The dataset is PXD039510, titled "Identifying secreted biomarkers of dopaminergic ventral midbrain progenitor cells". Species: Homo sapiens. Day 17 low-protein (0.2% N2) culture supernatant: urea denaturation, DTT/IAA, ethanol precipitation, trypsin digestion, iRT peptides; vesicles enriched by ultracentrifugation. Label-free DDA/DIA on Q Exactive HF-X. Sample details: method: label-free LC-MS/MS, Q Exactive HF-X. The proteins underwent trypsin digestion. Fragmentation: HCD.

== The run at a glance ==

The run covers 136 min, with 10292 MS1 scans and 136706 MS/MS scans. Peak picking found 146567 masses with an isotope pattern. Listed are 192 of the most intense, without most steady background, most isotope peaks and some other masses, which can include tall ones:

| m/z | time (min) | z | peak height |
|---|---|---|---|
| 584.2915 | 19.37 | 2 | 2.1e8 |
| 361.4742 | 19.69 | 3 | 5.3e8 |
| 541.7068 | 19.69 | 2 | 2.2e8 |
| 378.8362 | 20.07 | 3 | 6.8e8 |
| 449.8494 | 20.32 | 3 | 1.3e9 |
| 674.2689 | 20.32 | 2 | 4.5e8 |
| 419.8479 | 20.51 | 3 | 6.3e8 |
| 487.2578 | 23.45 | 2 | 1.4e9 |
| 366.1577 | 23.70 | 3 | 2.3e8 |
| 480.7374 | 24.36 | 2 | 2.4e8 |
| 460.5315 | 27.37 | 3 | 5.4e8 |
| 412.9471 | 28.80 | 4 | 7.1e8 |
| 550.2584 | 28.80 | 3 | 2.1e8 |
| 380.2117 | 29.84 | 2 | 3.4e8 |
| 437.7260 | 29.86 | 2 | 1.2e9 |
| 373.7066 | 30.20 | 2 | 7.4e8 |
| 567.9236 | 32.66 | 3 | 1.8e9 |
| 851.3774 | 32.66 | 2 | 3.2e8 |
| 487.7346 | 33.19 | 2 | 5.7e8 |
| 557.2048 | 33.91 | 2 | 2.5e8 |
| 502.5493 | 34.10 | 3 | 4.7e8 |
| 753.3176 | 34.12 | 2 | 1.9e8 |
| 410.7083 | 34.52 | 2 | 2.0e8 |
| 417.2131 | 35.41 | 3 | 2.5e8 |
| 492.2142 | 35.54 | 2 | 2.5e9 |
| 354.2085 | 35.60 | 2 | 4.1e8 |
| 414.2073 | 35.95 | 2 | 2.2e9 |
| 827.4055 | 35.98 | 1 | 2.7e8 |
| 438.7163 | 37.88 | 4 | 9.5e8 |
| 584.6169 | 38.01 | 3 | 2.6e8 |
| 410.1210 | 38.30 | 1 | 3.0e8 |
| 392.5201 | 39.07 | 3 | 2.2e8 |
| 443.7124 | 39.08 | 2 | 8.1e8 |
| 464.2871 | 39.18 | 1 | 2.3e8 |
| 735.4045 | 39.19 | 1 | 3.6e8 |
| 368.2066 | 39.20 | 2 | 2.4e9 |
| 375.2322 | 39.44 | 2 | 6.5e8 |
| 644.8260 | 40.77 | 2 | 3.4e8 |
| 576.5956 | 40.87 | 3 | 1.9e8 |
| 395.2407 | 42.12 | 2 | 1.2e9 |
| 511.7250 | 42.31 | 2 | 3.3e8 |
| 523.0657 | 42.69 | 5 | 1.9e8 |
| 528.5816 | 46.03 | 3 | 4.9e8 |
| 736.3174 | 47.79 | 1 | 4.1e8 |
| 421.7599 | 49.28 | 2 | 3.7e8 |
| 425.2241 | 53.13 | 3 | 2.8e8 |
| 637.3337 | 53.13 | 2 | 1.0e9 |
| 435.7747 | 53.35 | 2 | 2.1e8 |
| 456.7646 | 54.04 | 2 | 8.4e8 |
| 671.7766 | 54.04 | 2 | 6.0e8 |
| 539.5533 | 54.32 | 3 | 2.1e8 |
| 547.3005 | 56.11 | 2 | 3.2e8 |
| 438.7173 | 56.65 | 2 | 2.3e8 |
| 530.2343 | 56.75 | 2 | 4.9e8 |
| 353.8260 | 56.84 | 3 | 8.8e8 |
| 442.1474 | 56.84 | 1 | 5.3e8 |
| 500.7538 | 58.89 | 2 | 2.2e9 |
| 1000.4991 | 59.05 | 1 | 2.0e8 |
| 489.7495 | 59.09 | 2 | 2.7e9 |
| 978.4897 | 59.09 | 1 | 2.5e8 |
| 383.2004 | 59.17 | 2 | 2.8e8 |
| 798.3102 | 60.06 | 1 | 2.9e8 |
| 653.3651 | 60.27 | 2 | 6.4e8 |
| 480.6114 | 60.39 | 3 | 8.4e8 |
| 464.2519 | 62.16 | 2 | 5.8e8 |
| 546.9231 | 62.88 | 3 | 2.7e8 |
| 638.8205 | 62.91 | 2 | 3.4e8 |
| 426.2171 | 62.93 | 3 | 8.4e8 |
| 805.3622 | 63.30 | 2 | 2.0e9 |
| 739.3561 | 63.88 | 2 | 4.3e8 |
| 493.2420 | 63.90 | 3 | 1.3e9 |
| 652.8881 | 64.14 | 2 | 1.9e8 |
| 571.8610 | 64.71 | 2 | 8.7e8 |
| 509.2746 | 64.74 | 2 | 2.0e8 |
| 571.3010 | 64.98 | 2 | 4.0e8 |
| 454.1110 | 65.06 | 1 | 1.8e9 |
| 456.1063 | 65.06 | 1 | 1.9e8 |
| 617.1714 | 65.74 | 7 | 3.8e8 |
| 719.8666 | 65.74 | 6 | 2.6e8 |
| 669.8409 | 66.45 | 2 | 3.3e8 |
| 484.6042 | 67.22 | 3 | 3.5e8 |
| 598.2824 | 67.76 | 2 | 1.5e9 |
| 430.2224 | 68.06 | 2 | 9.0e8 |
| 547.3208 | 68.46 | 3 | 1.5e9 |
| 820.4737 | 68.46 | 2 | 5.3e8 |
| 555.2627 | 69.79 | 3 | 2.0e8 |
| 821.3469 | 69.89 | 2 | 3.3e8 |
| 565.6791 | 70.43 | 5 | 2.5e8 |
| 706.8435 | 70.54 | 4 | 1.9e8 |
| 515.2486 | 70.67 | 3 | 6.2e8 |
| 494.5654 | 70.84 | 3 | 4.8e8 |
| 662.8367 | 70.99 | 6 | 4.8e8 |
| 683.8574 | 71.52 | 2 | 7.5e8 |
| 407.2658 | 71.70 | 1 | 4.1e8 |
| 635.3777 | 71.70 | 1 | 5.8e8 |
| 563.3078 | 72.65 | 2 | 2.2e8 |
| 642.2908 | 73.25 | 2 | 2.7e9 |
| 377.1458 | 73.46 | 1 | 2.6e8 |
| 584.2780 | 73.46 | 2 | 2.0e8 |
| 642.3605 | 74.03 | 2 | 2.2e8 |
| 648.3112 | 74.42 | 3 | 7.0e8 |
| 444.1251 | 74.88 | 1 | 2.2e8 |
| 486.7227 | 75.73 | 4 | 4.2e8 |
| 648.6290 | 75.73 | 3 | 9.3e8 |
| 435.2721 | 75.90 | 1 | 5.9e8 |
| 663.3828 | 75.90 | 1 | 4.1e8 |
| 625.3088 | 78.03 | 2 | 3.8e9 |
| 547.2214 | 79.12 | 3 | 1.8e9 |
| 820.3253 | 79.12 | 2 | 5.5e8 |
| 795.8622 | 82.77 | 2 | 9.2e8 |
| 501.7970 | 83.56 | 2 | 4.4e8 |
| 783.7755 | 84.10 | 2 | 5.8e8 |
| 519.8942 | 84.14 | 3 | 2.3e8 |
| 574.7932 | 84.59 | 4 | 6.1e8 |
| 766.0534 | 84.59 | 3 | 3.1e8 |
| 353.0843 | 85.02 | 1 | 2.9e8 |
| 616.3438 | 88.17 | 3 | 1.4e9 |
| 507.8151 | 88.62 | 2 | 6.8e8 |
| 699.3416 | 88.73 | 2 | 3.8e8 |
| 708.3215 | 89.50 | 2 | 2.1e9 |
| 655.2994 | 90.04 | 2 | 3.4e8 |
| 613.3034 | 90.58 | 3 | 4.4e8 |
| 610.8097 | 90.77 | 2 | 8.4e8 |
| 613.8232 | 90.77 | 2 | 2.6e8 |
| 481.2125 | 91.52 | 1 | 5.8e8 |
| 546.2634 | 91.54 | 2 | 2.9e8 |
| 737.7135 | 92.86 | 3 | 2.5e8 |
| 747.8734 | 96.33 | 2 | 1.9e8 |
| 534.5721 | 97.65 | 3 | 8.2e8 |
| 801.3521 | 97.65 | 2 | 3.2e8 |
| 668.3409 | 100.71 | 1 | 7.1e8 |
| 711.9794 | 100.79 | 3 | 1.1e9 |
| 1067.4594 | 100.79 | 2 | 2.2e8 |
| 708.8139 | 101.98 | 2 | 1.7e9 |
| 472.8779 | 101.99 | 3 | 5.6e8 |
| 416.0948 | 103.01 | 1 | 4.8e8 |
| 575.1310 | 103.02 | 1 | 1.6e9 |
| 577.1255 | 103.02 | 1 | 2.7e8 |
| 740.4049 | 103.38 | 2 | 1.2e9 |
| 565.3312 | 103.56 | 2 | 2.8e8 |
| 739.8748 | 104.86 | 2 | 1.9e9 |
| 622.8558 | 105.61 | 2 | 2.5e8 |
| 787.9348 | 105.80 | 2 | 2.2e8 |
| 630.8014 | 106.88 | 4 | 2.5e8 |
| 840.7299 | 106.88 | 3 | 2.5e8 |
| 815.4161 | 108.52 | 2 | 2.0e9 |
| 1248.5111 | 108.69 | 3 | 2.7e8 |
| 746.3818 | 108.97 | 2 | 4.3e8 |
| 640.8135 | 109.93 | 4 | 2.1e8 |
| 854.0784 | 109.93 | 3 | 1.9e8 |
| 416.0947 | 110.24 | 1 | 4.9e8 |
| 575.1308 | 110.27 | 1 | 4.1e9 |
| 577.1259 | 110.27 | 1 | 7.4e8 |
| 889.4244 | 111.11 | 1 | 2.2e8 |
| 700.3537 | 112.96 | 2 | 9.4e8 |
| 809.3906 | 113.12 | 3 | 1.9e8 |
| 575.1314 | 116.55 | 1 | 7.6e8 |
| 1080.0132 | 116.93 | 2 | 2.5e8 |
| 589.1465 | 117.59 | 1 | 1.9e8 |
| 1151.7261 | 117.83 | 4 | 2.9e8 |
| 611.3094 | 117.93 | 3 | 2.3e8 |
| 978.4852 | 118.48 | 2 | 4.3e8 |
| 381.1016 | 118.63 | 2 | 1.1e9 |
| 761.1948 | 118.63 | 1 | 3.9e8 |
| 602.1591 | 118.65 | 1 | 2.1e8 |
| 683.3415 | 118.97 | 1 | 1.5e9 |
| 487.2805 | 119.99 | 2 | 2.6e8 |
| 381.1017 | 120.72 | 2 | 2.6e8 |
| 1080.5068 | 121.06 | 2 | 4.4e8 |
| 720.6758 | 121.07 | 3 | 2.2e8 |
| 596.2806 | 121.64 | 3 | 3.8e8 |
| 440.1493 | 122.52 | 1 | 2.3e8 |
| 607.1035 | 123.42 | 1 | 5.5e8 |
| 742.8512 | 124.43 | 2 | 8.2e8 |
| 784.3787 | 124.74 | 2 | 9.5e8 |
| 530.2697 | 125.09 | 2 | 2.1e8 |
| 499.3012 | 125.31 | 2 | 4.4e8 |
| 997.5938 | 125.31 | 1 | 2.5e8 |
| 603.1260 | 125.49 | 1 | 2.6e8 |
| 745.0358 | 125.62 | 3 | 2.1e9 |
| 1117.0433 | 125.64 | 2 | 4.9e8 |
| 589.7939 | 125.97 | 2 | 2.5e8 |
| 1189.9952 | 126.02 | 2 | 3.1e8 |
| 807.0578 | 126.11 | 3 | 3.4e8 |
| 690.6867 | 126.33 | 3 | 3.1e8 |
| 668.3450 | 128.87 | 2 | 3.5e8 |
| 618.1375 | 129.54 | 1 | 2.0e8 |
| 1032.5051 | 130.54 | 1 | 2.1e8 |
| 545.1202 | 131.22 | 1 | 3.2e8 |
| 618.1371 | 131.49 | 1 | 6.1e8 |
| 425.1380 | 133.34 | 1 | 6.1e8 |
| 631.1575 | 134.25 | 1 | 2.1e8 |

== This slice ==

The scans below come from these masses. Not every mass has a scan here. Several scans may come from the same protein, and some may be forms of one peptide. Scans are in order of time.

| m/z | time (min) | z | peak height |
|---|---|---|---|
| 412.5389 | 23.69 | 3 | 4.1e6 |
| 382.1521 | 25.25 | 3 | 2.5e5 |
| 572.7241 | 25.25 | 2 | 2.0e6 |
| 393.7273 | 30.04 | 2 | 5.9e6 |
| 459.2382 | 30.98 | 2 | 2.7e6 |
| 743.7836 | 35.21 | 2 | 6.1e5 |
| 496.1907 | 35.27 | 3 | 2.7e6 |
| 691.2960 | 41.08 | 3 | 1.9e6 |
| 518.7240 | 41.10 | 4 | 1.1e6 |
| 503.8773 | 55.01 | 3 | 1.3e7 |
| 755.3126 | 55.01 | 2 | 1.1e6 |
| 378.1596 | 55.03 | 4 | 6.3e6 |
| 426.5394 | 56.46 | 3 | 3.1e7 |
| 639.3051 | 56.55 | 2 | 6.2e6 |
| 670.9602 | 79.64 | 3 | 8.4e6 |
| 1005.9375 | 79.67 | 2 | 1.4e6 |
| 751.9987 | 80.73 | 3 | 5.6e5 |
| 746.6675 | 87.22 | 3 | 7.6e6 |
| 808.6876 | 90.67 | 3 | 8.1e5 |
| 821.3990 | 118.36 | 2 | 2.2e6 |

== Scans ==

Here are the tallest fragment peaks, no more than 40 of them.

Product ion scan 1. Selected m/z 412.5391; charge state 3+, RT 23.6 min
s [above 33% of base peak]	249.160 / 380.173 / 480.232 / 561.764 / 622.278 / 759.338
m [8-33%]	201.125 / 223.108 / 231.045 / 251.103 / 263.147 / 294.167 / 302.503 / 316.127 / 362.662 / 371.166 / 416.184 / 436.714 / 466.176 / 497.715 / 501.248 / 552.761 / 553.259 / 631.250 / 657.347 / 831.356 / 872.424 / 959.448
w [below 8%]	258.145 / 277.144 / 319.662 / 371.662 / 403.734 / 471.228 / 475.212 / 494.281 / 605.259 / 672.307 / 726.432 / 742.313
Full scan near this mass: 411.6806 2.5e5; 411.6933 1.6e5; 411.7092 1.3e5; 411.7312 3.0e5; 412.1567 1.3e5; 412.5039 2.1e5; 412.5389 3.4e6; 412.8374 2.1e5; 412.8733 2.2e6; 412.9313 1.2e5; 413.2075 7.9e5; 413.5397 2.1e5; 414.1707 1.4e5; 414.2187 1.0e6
What it could be: {"LYSIHRPC[Cysteinyl]K": 0.85, "another sequence or form": 0.15}
Source protein: Microfibrillar-associated protein 2 (MFAP2, P55001)
Peak identities: 201.125 is int. SI | 223.108 is int. YS-CO | 249.160 is a2 | 251.103 is int. YS | 294.167 is int. HR | 371.662 is y5-NH3 2+ | 380.173 is y5 2+ | 436.714 is y6 2+ | 466.176 is y3 | 471.228 is y7-H2O 2+ | 480.232 is y7 2+ | 494.281 is int. SIHR | 501.248 is int. YSIH | 552.761 is y8-H2O 2+ | 553.259 is y8-H2O 2+ M+1 | 561.764 is y8 2+ | 605.259 is y4-NH3 | 622.278 is y4 | 742.313 is y5-NH3 | 759.338 is y5 | 872.424 is y6 | 959.448 is y7

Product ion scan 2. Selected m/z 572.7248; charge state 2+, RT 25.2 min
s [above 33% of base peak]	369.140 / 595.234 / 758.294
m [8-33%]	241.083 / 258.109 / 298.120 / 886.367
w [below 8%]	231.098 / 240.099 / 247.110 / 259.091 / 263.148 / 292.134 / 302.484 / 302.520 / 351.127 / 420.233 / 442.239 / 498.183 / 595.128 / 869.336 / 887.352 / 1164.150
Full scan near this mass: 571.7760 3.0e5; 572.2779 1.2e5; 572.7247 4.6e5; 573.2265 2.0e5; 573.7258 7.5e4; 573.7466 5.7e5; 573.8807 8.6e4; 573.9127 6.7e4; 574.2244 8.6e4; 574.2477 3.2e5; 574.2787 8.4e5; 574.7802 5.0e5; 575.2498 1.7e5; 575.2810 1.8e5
What it could be: {"EEQYPC[Cysteinyl]TR": 0.85, "another sequence or form": 0.15}
Source protein: Microfibrillar-associated protein 2 (MFAP2, P55001)
Peak identities: 231.098 is a2 | 240.099 is int. EQ-H2O | 241.083 is b2-H2O | 258.109 is int. EQ | 259.091 is b2 | 298.120 is y4 2+ | 369.140 is b3-H2O | 498.183 is y3 | 595.234 is y4 | 758.294 is y5 | 869.336 is y6-NH3 | 886.367 is y6

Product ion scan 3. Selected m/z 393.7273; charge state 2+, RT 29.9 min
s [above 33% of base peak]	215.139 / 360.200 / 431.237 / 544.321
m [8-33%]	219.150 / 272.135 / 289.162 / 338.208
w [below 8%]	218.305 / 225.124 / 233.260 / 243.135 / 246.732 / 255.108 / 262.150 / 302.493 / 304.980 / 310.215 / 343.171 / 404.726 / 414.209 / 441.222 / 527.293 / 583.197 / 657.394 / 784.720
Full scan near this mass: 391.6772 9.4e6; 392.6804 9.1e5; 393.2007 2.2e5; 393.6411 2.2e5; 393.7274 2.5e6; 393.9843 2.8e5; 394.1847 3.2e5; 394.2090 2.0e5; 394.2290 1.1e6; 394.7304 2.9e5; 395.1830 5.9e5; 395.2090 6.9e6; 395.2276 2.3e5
What it could be: {"EILAANR": 0.99}
Source protein: Low-density lipoprotein receptor-related protein 2 (LRP2, P98164)
Peak identities: 215.139 is a2 | 225.124 is b2-H2O | 243.135 is b2 | 272.135 is y2-NH3 | 289.162 is y2 | 338.208 is b3-H2O | 343.171 is y3-NH3 | 360.200 is y3 | 414.209 is y4-NH3 | 431.237 is y4 | 527.293 is y5-NH3 | 544.321 is y5

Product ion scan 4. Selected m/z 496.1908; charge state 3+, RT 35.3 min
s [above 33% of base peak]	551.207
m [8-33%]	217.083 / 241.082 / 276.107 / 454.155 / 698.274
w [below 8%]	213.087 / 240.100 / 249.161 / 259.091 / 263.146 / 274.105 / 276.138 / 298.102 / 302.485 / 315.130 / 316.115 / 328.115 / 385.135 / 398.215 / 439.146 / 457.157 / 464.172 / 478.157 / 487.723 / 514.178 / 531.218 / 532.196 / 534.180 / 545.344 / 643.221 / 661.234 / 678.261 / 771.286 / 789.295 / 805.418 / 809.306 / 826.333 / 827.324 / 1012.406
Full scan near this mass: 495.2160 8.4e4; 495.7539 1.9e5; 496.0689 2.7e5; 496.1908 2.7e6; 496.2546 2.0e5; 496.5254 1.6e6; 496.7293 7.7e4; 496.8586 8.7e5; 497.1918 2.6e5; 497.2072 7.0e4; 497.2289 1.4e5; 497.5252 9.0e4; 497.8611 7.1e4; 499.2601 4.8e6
What it could be: {"EESEGEQFPGC[Cysteinyl]R": 0.85, "another sequence or form": 0.15}
Source protein: Spondin-1 (SPON1, Q9HCB6)
Peak identities: 217.083 is int. ES | 241.082 is b2-H2O | 259.091 is b2 | 274.105 is int. SEG | 276.107 is y4 2+ | 298.102 is int. EGE-H2O | 315.130 is int. GEQ | 316.115 is int. EGE | 328.115 is b3-H2O | 454.155 is y3 | 457.157 is b4-H2O | 514.178 is b5-H2O | 532.196 is b5 | 534.180 is y4-NH3 | 551.207 is y4 | 643.221 is b6-H2O | 661.234 is b6 | 698.274 is y5 | 771.286 is b7-H2O | 789.295 is b7 | 809.306 is y6-NH3 | 826.333 is y6 | 1012.406 is y8

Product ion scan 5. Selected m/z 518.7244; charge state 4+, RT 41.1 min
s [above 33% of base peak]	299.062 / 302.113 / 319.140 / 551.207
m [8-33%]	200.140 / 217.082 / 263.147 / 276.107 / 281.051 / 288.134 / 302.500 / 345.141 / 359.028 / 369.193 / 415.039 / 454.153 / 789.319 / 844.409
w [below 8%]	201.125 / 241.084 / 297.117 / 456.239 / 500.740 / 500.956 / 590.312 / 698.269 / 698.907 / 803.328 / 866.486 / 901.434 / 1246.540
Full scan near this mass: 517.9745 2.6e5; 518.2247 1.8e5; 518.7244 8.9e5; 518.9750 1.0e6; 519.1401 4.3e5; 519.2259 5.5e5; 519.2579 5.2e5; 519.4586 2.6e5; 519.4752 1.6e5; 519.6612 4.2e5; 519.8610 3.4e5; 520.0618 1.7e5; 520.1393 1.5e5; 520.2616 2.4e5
What it could be: {"SEQLKEESEGEQFPGC[Cysteinyl]R": 0.40, "another sequence or form": 0.60}
Source protein: Spondin-1 (SPON1, Q9HCB6), if the peptide is right
Peak identities: 217.082 is b2 | 276.107 is y4 2+ | 345.141 is b3 | 454.153 is y3 | 551.207 is y4 | 698.269 is y5 | 844.409 is b7 | 1246.540 is b11

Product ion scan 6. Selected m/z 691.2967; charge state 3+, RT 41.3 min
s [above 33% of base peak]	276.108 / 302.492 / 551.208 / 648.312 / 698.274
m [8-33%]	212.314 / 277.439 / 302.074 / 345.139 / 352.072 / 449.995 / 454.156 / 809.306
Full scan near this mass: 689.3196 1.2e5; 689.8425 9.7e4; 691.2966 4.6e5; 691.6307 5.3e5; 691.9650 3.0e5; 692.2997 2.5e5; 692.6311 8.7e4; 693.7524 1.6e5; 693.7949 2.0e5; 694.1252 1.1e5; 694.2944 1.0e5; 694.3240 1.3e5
What it could be: {"SEQLKEESEGEQFPGC[Cysteinyl]R": 0.40, "another sequence or form": 0.60}
Source protein: Spondin-1 (SPON1, Q9HCB6), if the peptide is right
Peak identities: 276.108 is y4 2+ | 345.139 is b3 | 454.156 is y3 | 551.208 is y4 | 698.274 is y5 | 809.306 is y6-NH3

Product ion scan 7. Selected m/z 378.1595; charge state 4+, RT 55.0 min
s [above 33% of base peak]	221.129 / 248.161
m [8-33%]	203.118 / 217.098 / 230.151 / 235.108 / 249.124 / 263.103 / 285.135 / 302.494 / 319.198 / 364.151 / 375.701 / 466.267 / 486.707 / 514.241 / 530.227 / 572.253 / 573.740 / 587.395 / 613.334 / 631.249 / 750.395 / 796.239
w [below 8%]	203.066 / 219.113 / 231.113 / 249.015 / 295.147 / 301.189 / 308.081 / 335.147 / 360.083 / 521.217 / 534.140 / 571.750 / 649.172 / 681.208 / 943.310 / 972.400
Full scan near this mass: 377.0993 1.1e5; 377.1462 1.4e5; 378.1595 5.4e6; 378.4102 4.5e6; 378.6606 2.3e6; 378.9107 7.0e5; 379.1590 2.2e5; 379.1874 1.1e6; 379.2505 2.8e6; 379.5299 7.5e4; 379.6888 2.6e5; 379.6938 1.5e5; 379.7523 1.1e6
What it could be: {"TFDSSC[Cysteinyl]HFFATK": 0.90}
Source protein: SPARC (SPARC, P09486)
Peak identities: 203.066 is int. DS | 219.113 is int. FA | 221.129 is a2 | 230.151 is y2-H2O | 231.113 is b2-H2O | 235.108 is int. FD-CO | 248.161 is y2 | 249.124 is b2 | 263.103 is int. FD | 285.135 is int. HF | 295.147 is int. FF | 301.189 is y3-H2O | 319.198 is y3 | 364.151 is b3 | 375.701 is y6 2+ | 466.267 is y4 | 486.707 is y7 2+ | 521.217 is y8-H2O 2+ | 530.227 is y8 2+ | 534.140 is int. SSC[Cysteinyl]H | 573.740 is y9 2+ | 613.334 is y5 | 631.249 is y10 2+ | 750.395 is y6 | 972.400 is y7

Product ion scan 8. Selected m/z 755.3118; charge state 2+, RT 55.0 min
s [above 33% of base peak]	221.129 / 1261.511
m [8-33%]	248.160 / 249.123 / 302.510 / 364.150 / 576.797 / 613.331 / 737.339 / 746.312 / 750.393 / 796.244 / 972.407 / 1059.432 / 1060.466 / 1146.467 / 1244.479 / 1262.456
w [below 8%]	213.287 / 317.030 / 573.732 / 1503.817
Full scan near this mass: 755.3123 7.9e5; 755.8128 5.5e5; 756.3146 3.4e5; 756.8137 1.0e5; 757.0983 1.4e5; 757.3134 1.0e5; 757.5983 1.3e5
The same neutral mass as scan 7, in a different charge state and at about the same time. Recurring here: scan 7's b2, b3, y2, y5, y6, y7 and y9 2+.
What it could be: {"TFDSSC[Cysteinyl]HFFATK": 0.90}
Source protein: SPARC (SPARC, P09486)
Peak identities: 221.129 is a2 | 248.160 is y2 | 249.123 is b2 | 364.150 is b3 | 573.732 is y9 2+ | 613.331 is y5 | 746.312 is p-H2O 2+ | 750.393 is y6 | 972.407 is y7 | 1059.432 is y8 | 1146.467 is y9 | 1244.479 is y10-NH3 | 1261.511 is y10 | 1262.456 is b10

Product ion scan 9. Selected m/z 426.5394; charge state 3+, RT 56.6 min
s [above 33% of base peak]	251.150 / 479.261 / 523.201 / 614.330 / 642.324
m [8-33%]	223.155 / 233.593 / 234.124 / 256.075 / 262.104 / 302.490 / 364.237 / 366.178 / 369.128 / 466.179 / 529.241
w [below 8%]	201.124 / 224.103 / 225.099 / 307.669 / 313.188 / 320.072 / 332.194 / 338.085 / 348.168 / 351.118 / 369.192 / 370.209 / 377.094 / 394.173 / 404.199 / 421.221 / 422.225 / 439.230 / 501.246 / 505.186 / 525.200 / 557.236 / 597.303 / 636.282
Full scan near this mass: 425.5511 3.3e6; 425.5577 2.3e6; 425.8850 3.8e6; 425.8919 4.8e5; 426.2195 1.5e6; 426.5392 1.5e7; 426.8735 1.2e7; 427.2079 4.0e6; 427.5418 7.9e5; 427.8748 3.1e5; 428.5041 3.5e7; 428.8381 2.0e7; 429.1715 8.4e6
What it could be: {"LHLDYIGPC[Cysteinyl]K": 0.90}
Source protein: SPARC (SPARC, P09486)
Peak identities: 223.155 is a2 | 233.593 is y3 2+ | 251.150 is b2 | 262.104 is y4 2+ | 320.072 is int. PC[Cysteinyl] | 351.118 is y2-H2O | 364.237 is b3 | 366.178 is int. HLD | 369.128 is y2 | 377.094 is int. GPC[Cysteinyl] | 466.179 is y3 | 479.261 is b4 | 505.186 is y4-H2O | 523.201 is y4 | 529.241 is int. HLDY | 614.330 is a5 | 636.282 is y5 | 642.324 is b5

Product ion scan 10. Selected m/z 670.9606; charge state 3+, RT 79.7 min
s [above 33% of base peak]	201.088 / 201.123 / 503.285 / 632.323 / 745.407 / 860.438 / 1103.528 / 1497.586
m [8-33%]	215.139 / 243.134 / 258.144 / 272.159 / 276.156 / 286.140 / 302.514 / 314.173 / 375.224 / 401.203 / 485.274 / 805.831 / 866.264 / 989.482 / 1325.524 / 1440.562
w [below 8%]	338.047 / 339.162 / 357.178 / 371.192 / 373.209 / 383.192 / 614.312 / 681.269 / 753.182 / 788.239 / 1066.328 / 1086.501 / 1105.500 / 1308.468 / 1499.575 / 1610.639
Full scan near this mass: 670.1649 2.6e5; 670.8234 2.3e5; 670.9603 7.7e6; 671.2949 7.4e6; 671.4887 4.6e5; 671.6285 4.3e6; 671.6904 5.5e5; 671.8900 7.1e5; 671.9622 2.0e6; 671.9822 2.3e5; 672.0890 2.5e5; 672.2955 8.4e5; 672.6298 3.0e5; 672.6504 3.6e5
What it could be: {"SLAELGDC[Cysteinyl]NEDLEQVEK": 0.90}
Source protein: Spondin-1 (SPON1, Q9HCB6)
Peak identities: 201.088 is int. AE | 201.123 is b2 | 215.139 is int. EL-CO | 243.134 is int. EL | 258.144 is y2-H2O | 272.159 is b3 | 276.156 is y2 | 286.140 is int. LGD | 314.173 is int. LAE | 338.047 is int. DC[Cysteinyl] | 357.178 is int. EQV | 371.192 is int. LEQ | 373.209 is y6 2+ | 375.224 is y3 | 383.192 is b4-H2O | 401.203 is b4 | 485.274 is y4-H2O | 503.285 is y4 | 614.312 is y5-H2O | 632.323 is y5 | 745.407 is y6 | 805.831 is y13 2+ | 860.438 is y7 | 989.482 is y8 | 1086.501 is y9-NH3 | 1103.528 is y9 | 1325.524 is y10 | 1440.562 is y11 | 1497.586 is y12 | 1610.639 is y13

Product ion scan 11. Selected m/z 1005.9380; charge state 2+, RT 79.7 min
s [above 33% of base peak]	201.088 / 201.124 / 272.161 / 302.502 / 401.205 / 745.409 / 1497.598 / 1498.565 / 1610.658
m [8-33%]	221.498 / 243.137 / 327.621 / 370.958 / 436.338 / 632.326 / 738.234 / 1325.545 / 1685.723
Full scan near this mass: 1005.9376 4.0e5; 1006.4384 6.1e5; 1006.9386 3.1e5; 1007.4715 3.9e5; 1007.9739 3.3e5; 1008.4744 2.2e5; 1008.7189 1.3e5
What it could be: {"SLAELGDC[Cysteinyl]NEDLEQVEK": 0.35, "another sequence or form": 0.65}
Source protein: Spondin-1 (SPON1, Q9HCB6), if the peptide is right
Peak identities: 201.088 is int. AE | 201.124 is b2 | 243.137 is int. EL | 272.161 is b3 | 401.205 is b4 | 632.326 is y5 | 745.409 is y6 | 1325.545 is y10 | 1497.598 is y12 | 1610.658 is y13

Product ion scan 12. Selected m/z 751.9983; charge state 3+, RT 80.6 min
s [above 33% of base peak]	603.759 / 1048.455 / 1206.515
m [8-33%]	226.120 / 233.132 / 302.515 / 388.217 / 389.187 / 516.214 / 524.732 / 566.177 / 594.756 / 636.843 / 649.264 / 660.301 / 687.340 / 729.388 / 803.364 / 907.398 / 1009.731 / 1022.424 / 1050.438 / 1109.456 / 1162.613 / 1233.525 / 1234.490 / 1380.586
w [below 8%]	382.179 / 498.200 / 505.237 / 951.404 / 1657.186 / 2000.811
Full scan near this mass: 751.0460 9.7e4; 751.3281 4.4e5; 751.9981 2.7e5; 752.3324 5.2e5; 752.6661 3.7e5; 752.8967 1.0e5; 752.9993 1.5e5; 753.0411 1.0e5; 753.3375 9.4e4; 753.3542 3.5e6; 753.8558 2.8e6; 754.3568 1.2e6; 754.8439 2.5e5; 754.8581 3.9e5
What it could be: {"M[Oxidation]IQMEPQFGGAPC[Cysteinyl]PETVQR": 0.35, "another sequence or form": 0.65}
Source protein: Spondin-1 (SPON1, Q9HCB6), if the peptide is right
Peak identities: 226.120 is int. PQ | 233.132 is a2 | 389.187 is b3 | 516.214 is y8-NH3 2+ | 524.732 is y8 2+ | 649.264 is b5 | 729.388 is y6 | 803.364 is y14 2+ | 951.404 is y7 | 1048.455 is y8 | 1206.515 is b11 | 1233.525 is y11 | 1380.586 is y12

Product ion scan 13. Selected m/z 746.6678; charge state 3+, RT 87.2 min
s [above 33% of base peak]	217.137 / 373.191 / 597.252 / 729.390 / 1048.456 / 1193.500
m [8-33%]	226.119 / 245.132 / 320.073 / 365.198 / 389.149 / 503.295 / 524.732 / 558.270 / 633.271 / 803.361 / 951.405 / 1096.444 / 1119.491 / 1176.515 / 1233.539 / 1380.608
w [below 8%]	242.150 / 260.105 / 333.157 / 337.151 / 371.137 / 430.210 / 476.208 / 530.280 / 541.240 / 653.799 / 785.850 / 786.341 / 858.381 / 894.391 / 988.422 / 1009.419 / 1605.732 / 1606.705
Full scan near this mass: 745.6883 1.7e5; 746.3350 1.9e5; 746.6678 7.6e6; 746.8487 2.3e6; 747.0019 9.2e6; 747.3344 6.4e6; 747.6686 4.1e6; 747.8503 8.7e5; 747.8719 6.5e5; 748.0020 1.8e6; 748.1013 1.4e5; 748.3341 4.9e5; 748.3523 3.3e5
What it could be: {"MIQMEPQFGGAPC[Cysteinyl]PETVQR": 0.90}
Source protein: Spondin-1 (SPON1, Q9HCB6)
Peak identities: 217.137 is a2 | 226.119 is int. PQ | 242.150 is int. IQ | 245.132 is b2 | 260.105 is int. QM | 320.073 is int. PC[Cysteinyl] | 333.157 is int. QFG | 365.198 is y6 2+ | 371.137 is int. QME-H2O | 373.191 is b3 | 389.149 is int. QME | 430.210 is int. PQFG | 476.208 is y7 2+ | 503.295 is y4 | 524.732 is y8 2+ | 558.270 is int. PQFGGA | 633.271 is b5 | 729.390 is y6 | 803.361 is y14 2+ | 858.381 is b7 | 951.405 is y7 | 988.422 is b8-NH3 | 1048.456 is y8 | 1119.491 is b10 | 1176.515 is y10 | 1233.539 is y11 | 1380.608 is y12 | 1605.732 is y14

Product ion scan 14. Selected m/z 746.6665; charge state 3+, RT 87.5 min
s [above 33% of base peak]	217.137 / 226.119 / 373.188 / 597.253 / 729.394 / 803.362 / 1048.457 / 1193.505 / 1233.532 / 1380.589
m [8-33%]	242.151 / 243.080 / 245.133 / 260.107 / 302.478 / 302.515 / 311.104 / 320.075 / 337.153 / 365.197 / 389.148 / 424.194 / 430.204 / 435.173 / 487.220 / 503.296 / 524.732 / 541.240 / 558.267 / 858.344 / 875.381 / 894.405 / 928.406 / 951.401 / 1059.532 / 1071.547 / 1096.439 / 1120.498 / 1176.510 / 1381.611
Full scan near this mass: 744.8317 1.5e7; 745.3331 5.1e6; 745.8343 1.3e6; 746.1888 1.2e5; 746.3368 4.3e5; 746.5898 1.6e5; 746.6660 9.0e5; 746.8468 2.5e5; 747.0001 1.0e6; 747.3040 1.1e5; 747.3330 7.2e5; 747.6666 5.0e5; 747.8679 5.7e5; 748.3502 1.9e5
The same precursor as scan 13 and at about the same time. The peaks in common include that scan's y6 2+, y7, y8, y8 2+, y10, y11, y12 and y14 2+.
What it could be: {"MIQMEPQFGGAPC[Cysteinyl]PETVQR": 0.90}
Source protein: Spondin-1 (SPON1, Q9HCB6)
Peak identities: 217.137 is a2 | 226.119 is int. PQ | 242.151 is int. IQ | 245.133 is b2 | 260.107 is int. QM | 320.075 is int. PC[Cysteinyl] | 365.197 is y6 2+ | 373.188 is b3 | 389.148 is int. QME | 503.296 is y4 | 524.732 is y8 2+ | 558.267 is int. PQFGGA | 729.394 is y6 | 803.362 is y14 2+ | 951.401 is y7 | 1048.457 is y8 | 1176.510 is y10 | 1233.532 is y11 | 1380.589 is y12

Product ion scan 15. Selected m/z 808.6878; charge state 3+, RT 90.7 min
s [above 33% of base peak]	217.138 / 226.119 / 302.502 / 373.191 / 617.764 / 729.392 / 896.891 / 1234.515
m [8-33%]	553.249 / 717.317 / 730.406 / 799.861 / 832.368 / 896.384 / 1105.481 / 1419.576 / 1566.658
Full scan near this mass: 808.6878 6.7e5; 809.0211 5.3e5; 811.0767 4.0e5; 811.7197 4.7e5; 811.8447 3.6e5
What it could be: {"MIQMEPQFGGAPC[Glutathione]PETVQR": 0.40, "another sequence or form": 0.60}
Source protein: Spondin-1 (SPON1, Q9HCB6), if the peptide is right
Peak identities: 217.138 is a2 | 226.119 is int. PQ | 373.191 is b3 | 617.764 is y8 2+ | 729.392 is y6 | 896.384 is y14 2+ | 896.891 is y14 2+ M+1 | 1234.515 is y8 | 1419.576 is y11 | 1566.658 is y12

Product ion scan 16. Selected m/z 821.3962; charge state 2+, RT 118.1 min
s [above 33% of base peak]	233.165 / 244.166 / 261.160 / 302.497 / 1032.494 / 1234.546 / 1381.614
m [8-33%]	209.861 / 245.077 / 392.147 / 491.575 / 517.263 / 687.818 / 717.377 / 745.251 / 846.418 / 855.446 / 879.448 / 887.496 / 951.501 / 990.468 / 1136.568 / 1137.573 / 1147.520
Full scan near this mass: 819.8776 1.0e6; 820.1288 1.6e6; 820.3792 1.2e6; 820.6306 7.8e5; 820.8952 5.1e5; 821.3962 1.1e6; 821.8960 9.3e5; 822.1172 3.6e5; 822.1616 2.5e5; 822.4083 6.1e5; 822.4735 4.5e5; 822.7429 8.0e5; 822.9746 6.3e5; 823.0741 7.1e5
What it could be: {"LFFSDWESLSGEPK": 0.99}
Source protein: Low-density lipoprotein receptor-related protein 2 (LRP2, P98164)
Peak identities: 233.165 is a2 | 244.166 is y2 | 261.160 is b2 | 517.263 is y5 | 717.377 is y7 | 846.418 is y8 | 1032.494 is y9 | 1147.520 is y10 | 1234.546 is y11 | 1381.614 is y12

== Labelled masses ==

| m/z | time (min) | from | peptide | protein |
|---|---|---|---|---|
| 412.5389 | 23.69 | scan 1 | LYSIHRPC[Cysteinyl]K | MFAP2 |
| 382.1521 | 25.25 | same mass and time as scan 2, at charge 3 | EEQYPC[Cysteinyl]TR | MFAP2 |
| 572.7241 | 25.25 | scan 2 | EEQYPC[Cysteinyl]TR | MFAP2 |
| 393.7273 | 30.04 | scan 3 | EILAANR | LRP2 |
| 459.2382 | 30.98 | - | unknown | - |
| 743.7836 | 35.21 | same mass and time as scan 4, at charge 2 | EESEGEQFPGC[Cysteinyl]R | SPON1 |
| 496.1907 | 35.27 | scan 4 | EESEGEQFPGC[Cysteinyl]R | SPON1 |
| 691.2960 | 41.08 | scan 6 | SEQLKEESEGEQFPGC[Cysteinyl]R (only a guess) | SPON1, if the peptide is right |
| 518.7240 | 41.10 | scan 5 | SEQLKEESEGEQFPGC[Cysteinyl]R (only a guess) | SPON1, if the peptide is right |
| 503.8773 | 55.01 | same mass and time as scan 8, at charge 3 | TFDSSC[Cysteinyl]HFFATK | SPARC |
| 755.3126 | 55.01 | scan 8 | TFDSSC[Cysteinyl]HFFATK | SPARC |
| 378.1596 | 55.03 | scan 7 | TFDSSC[Cysteinyl]HFFATK | SPARC |
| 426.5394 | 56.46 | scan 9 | LHLDYIGPC[Cysteinyl]K | SPARC |
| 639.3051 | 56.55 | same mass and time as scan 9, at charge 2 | LHLDYIGPC[Cysteinyl]K | SPARC |
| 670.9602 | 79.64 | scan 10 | SLAELGDC[Cysteinyl]NEDLEQVEK | SPON1 |
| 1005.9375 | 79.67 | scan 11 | SLAELGDC[Cysteinyl]NEDLEQVEK (only a guess) | SPON1, if the peptide is right |
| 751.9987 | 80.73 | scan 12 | M[Oxidation]IQMEPQFGGAPC[Cysteinyl]PETVQR (only a guess) | SPON1, if the peptide is right |
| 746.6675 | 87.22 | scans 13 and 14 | MIQMEPQFGGAPC[Cysteinyl]PETVQR | SPON1 |
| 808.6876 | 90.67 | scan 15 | MIQMEPQFGGAPC[Glutathione]PETVQR (only a guess) | SPON1, if the peptide is right |
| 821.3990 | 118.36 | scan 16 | LFFSDWESLSGEPK | LRP2 |

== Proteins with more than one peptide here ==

- Scans 1 and 2: 2 peptides of Microfibrillar-associated protein 2 (MFAP2, P55001). These scans cover residues 99-115 of its 183 residues.
- Scans 3 and 16: 2 peptides of Low-density lipoprotein receptor-related protein 2 (LRP2, P98164). These scans cover residues 524-537 and 776-782 of its 4655 residues.
- Scans 4, 10, 13 and 14: 3 peptides of Spondin-1 (SPON1, Q9HCB6). These scans cover residues 643-659, 694-712 and 745-756 of its 807 residues. Scans 5, 6, 11, 12 and 15 may belong here too.
- Scans 7, 8 and 9: 2 peptides of SPARC (SPARC, P09486). These scans cover residues 118-129 and 141-150 of its 303 residues.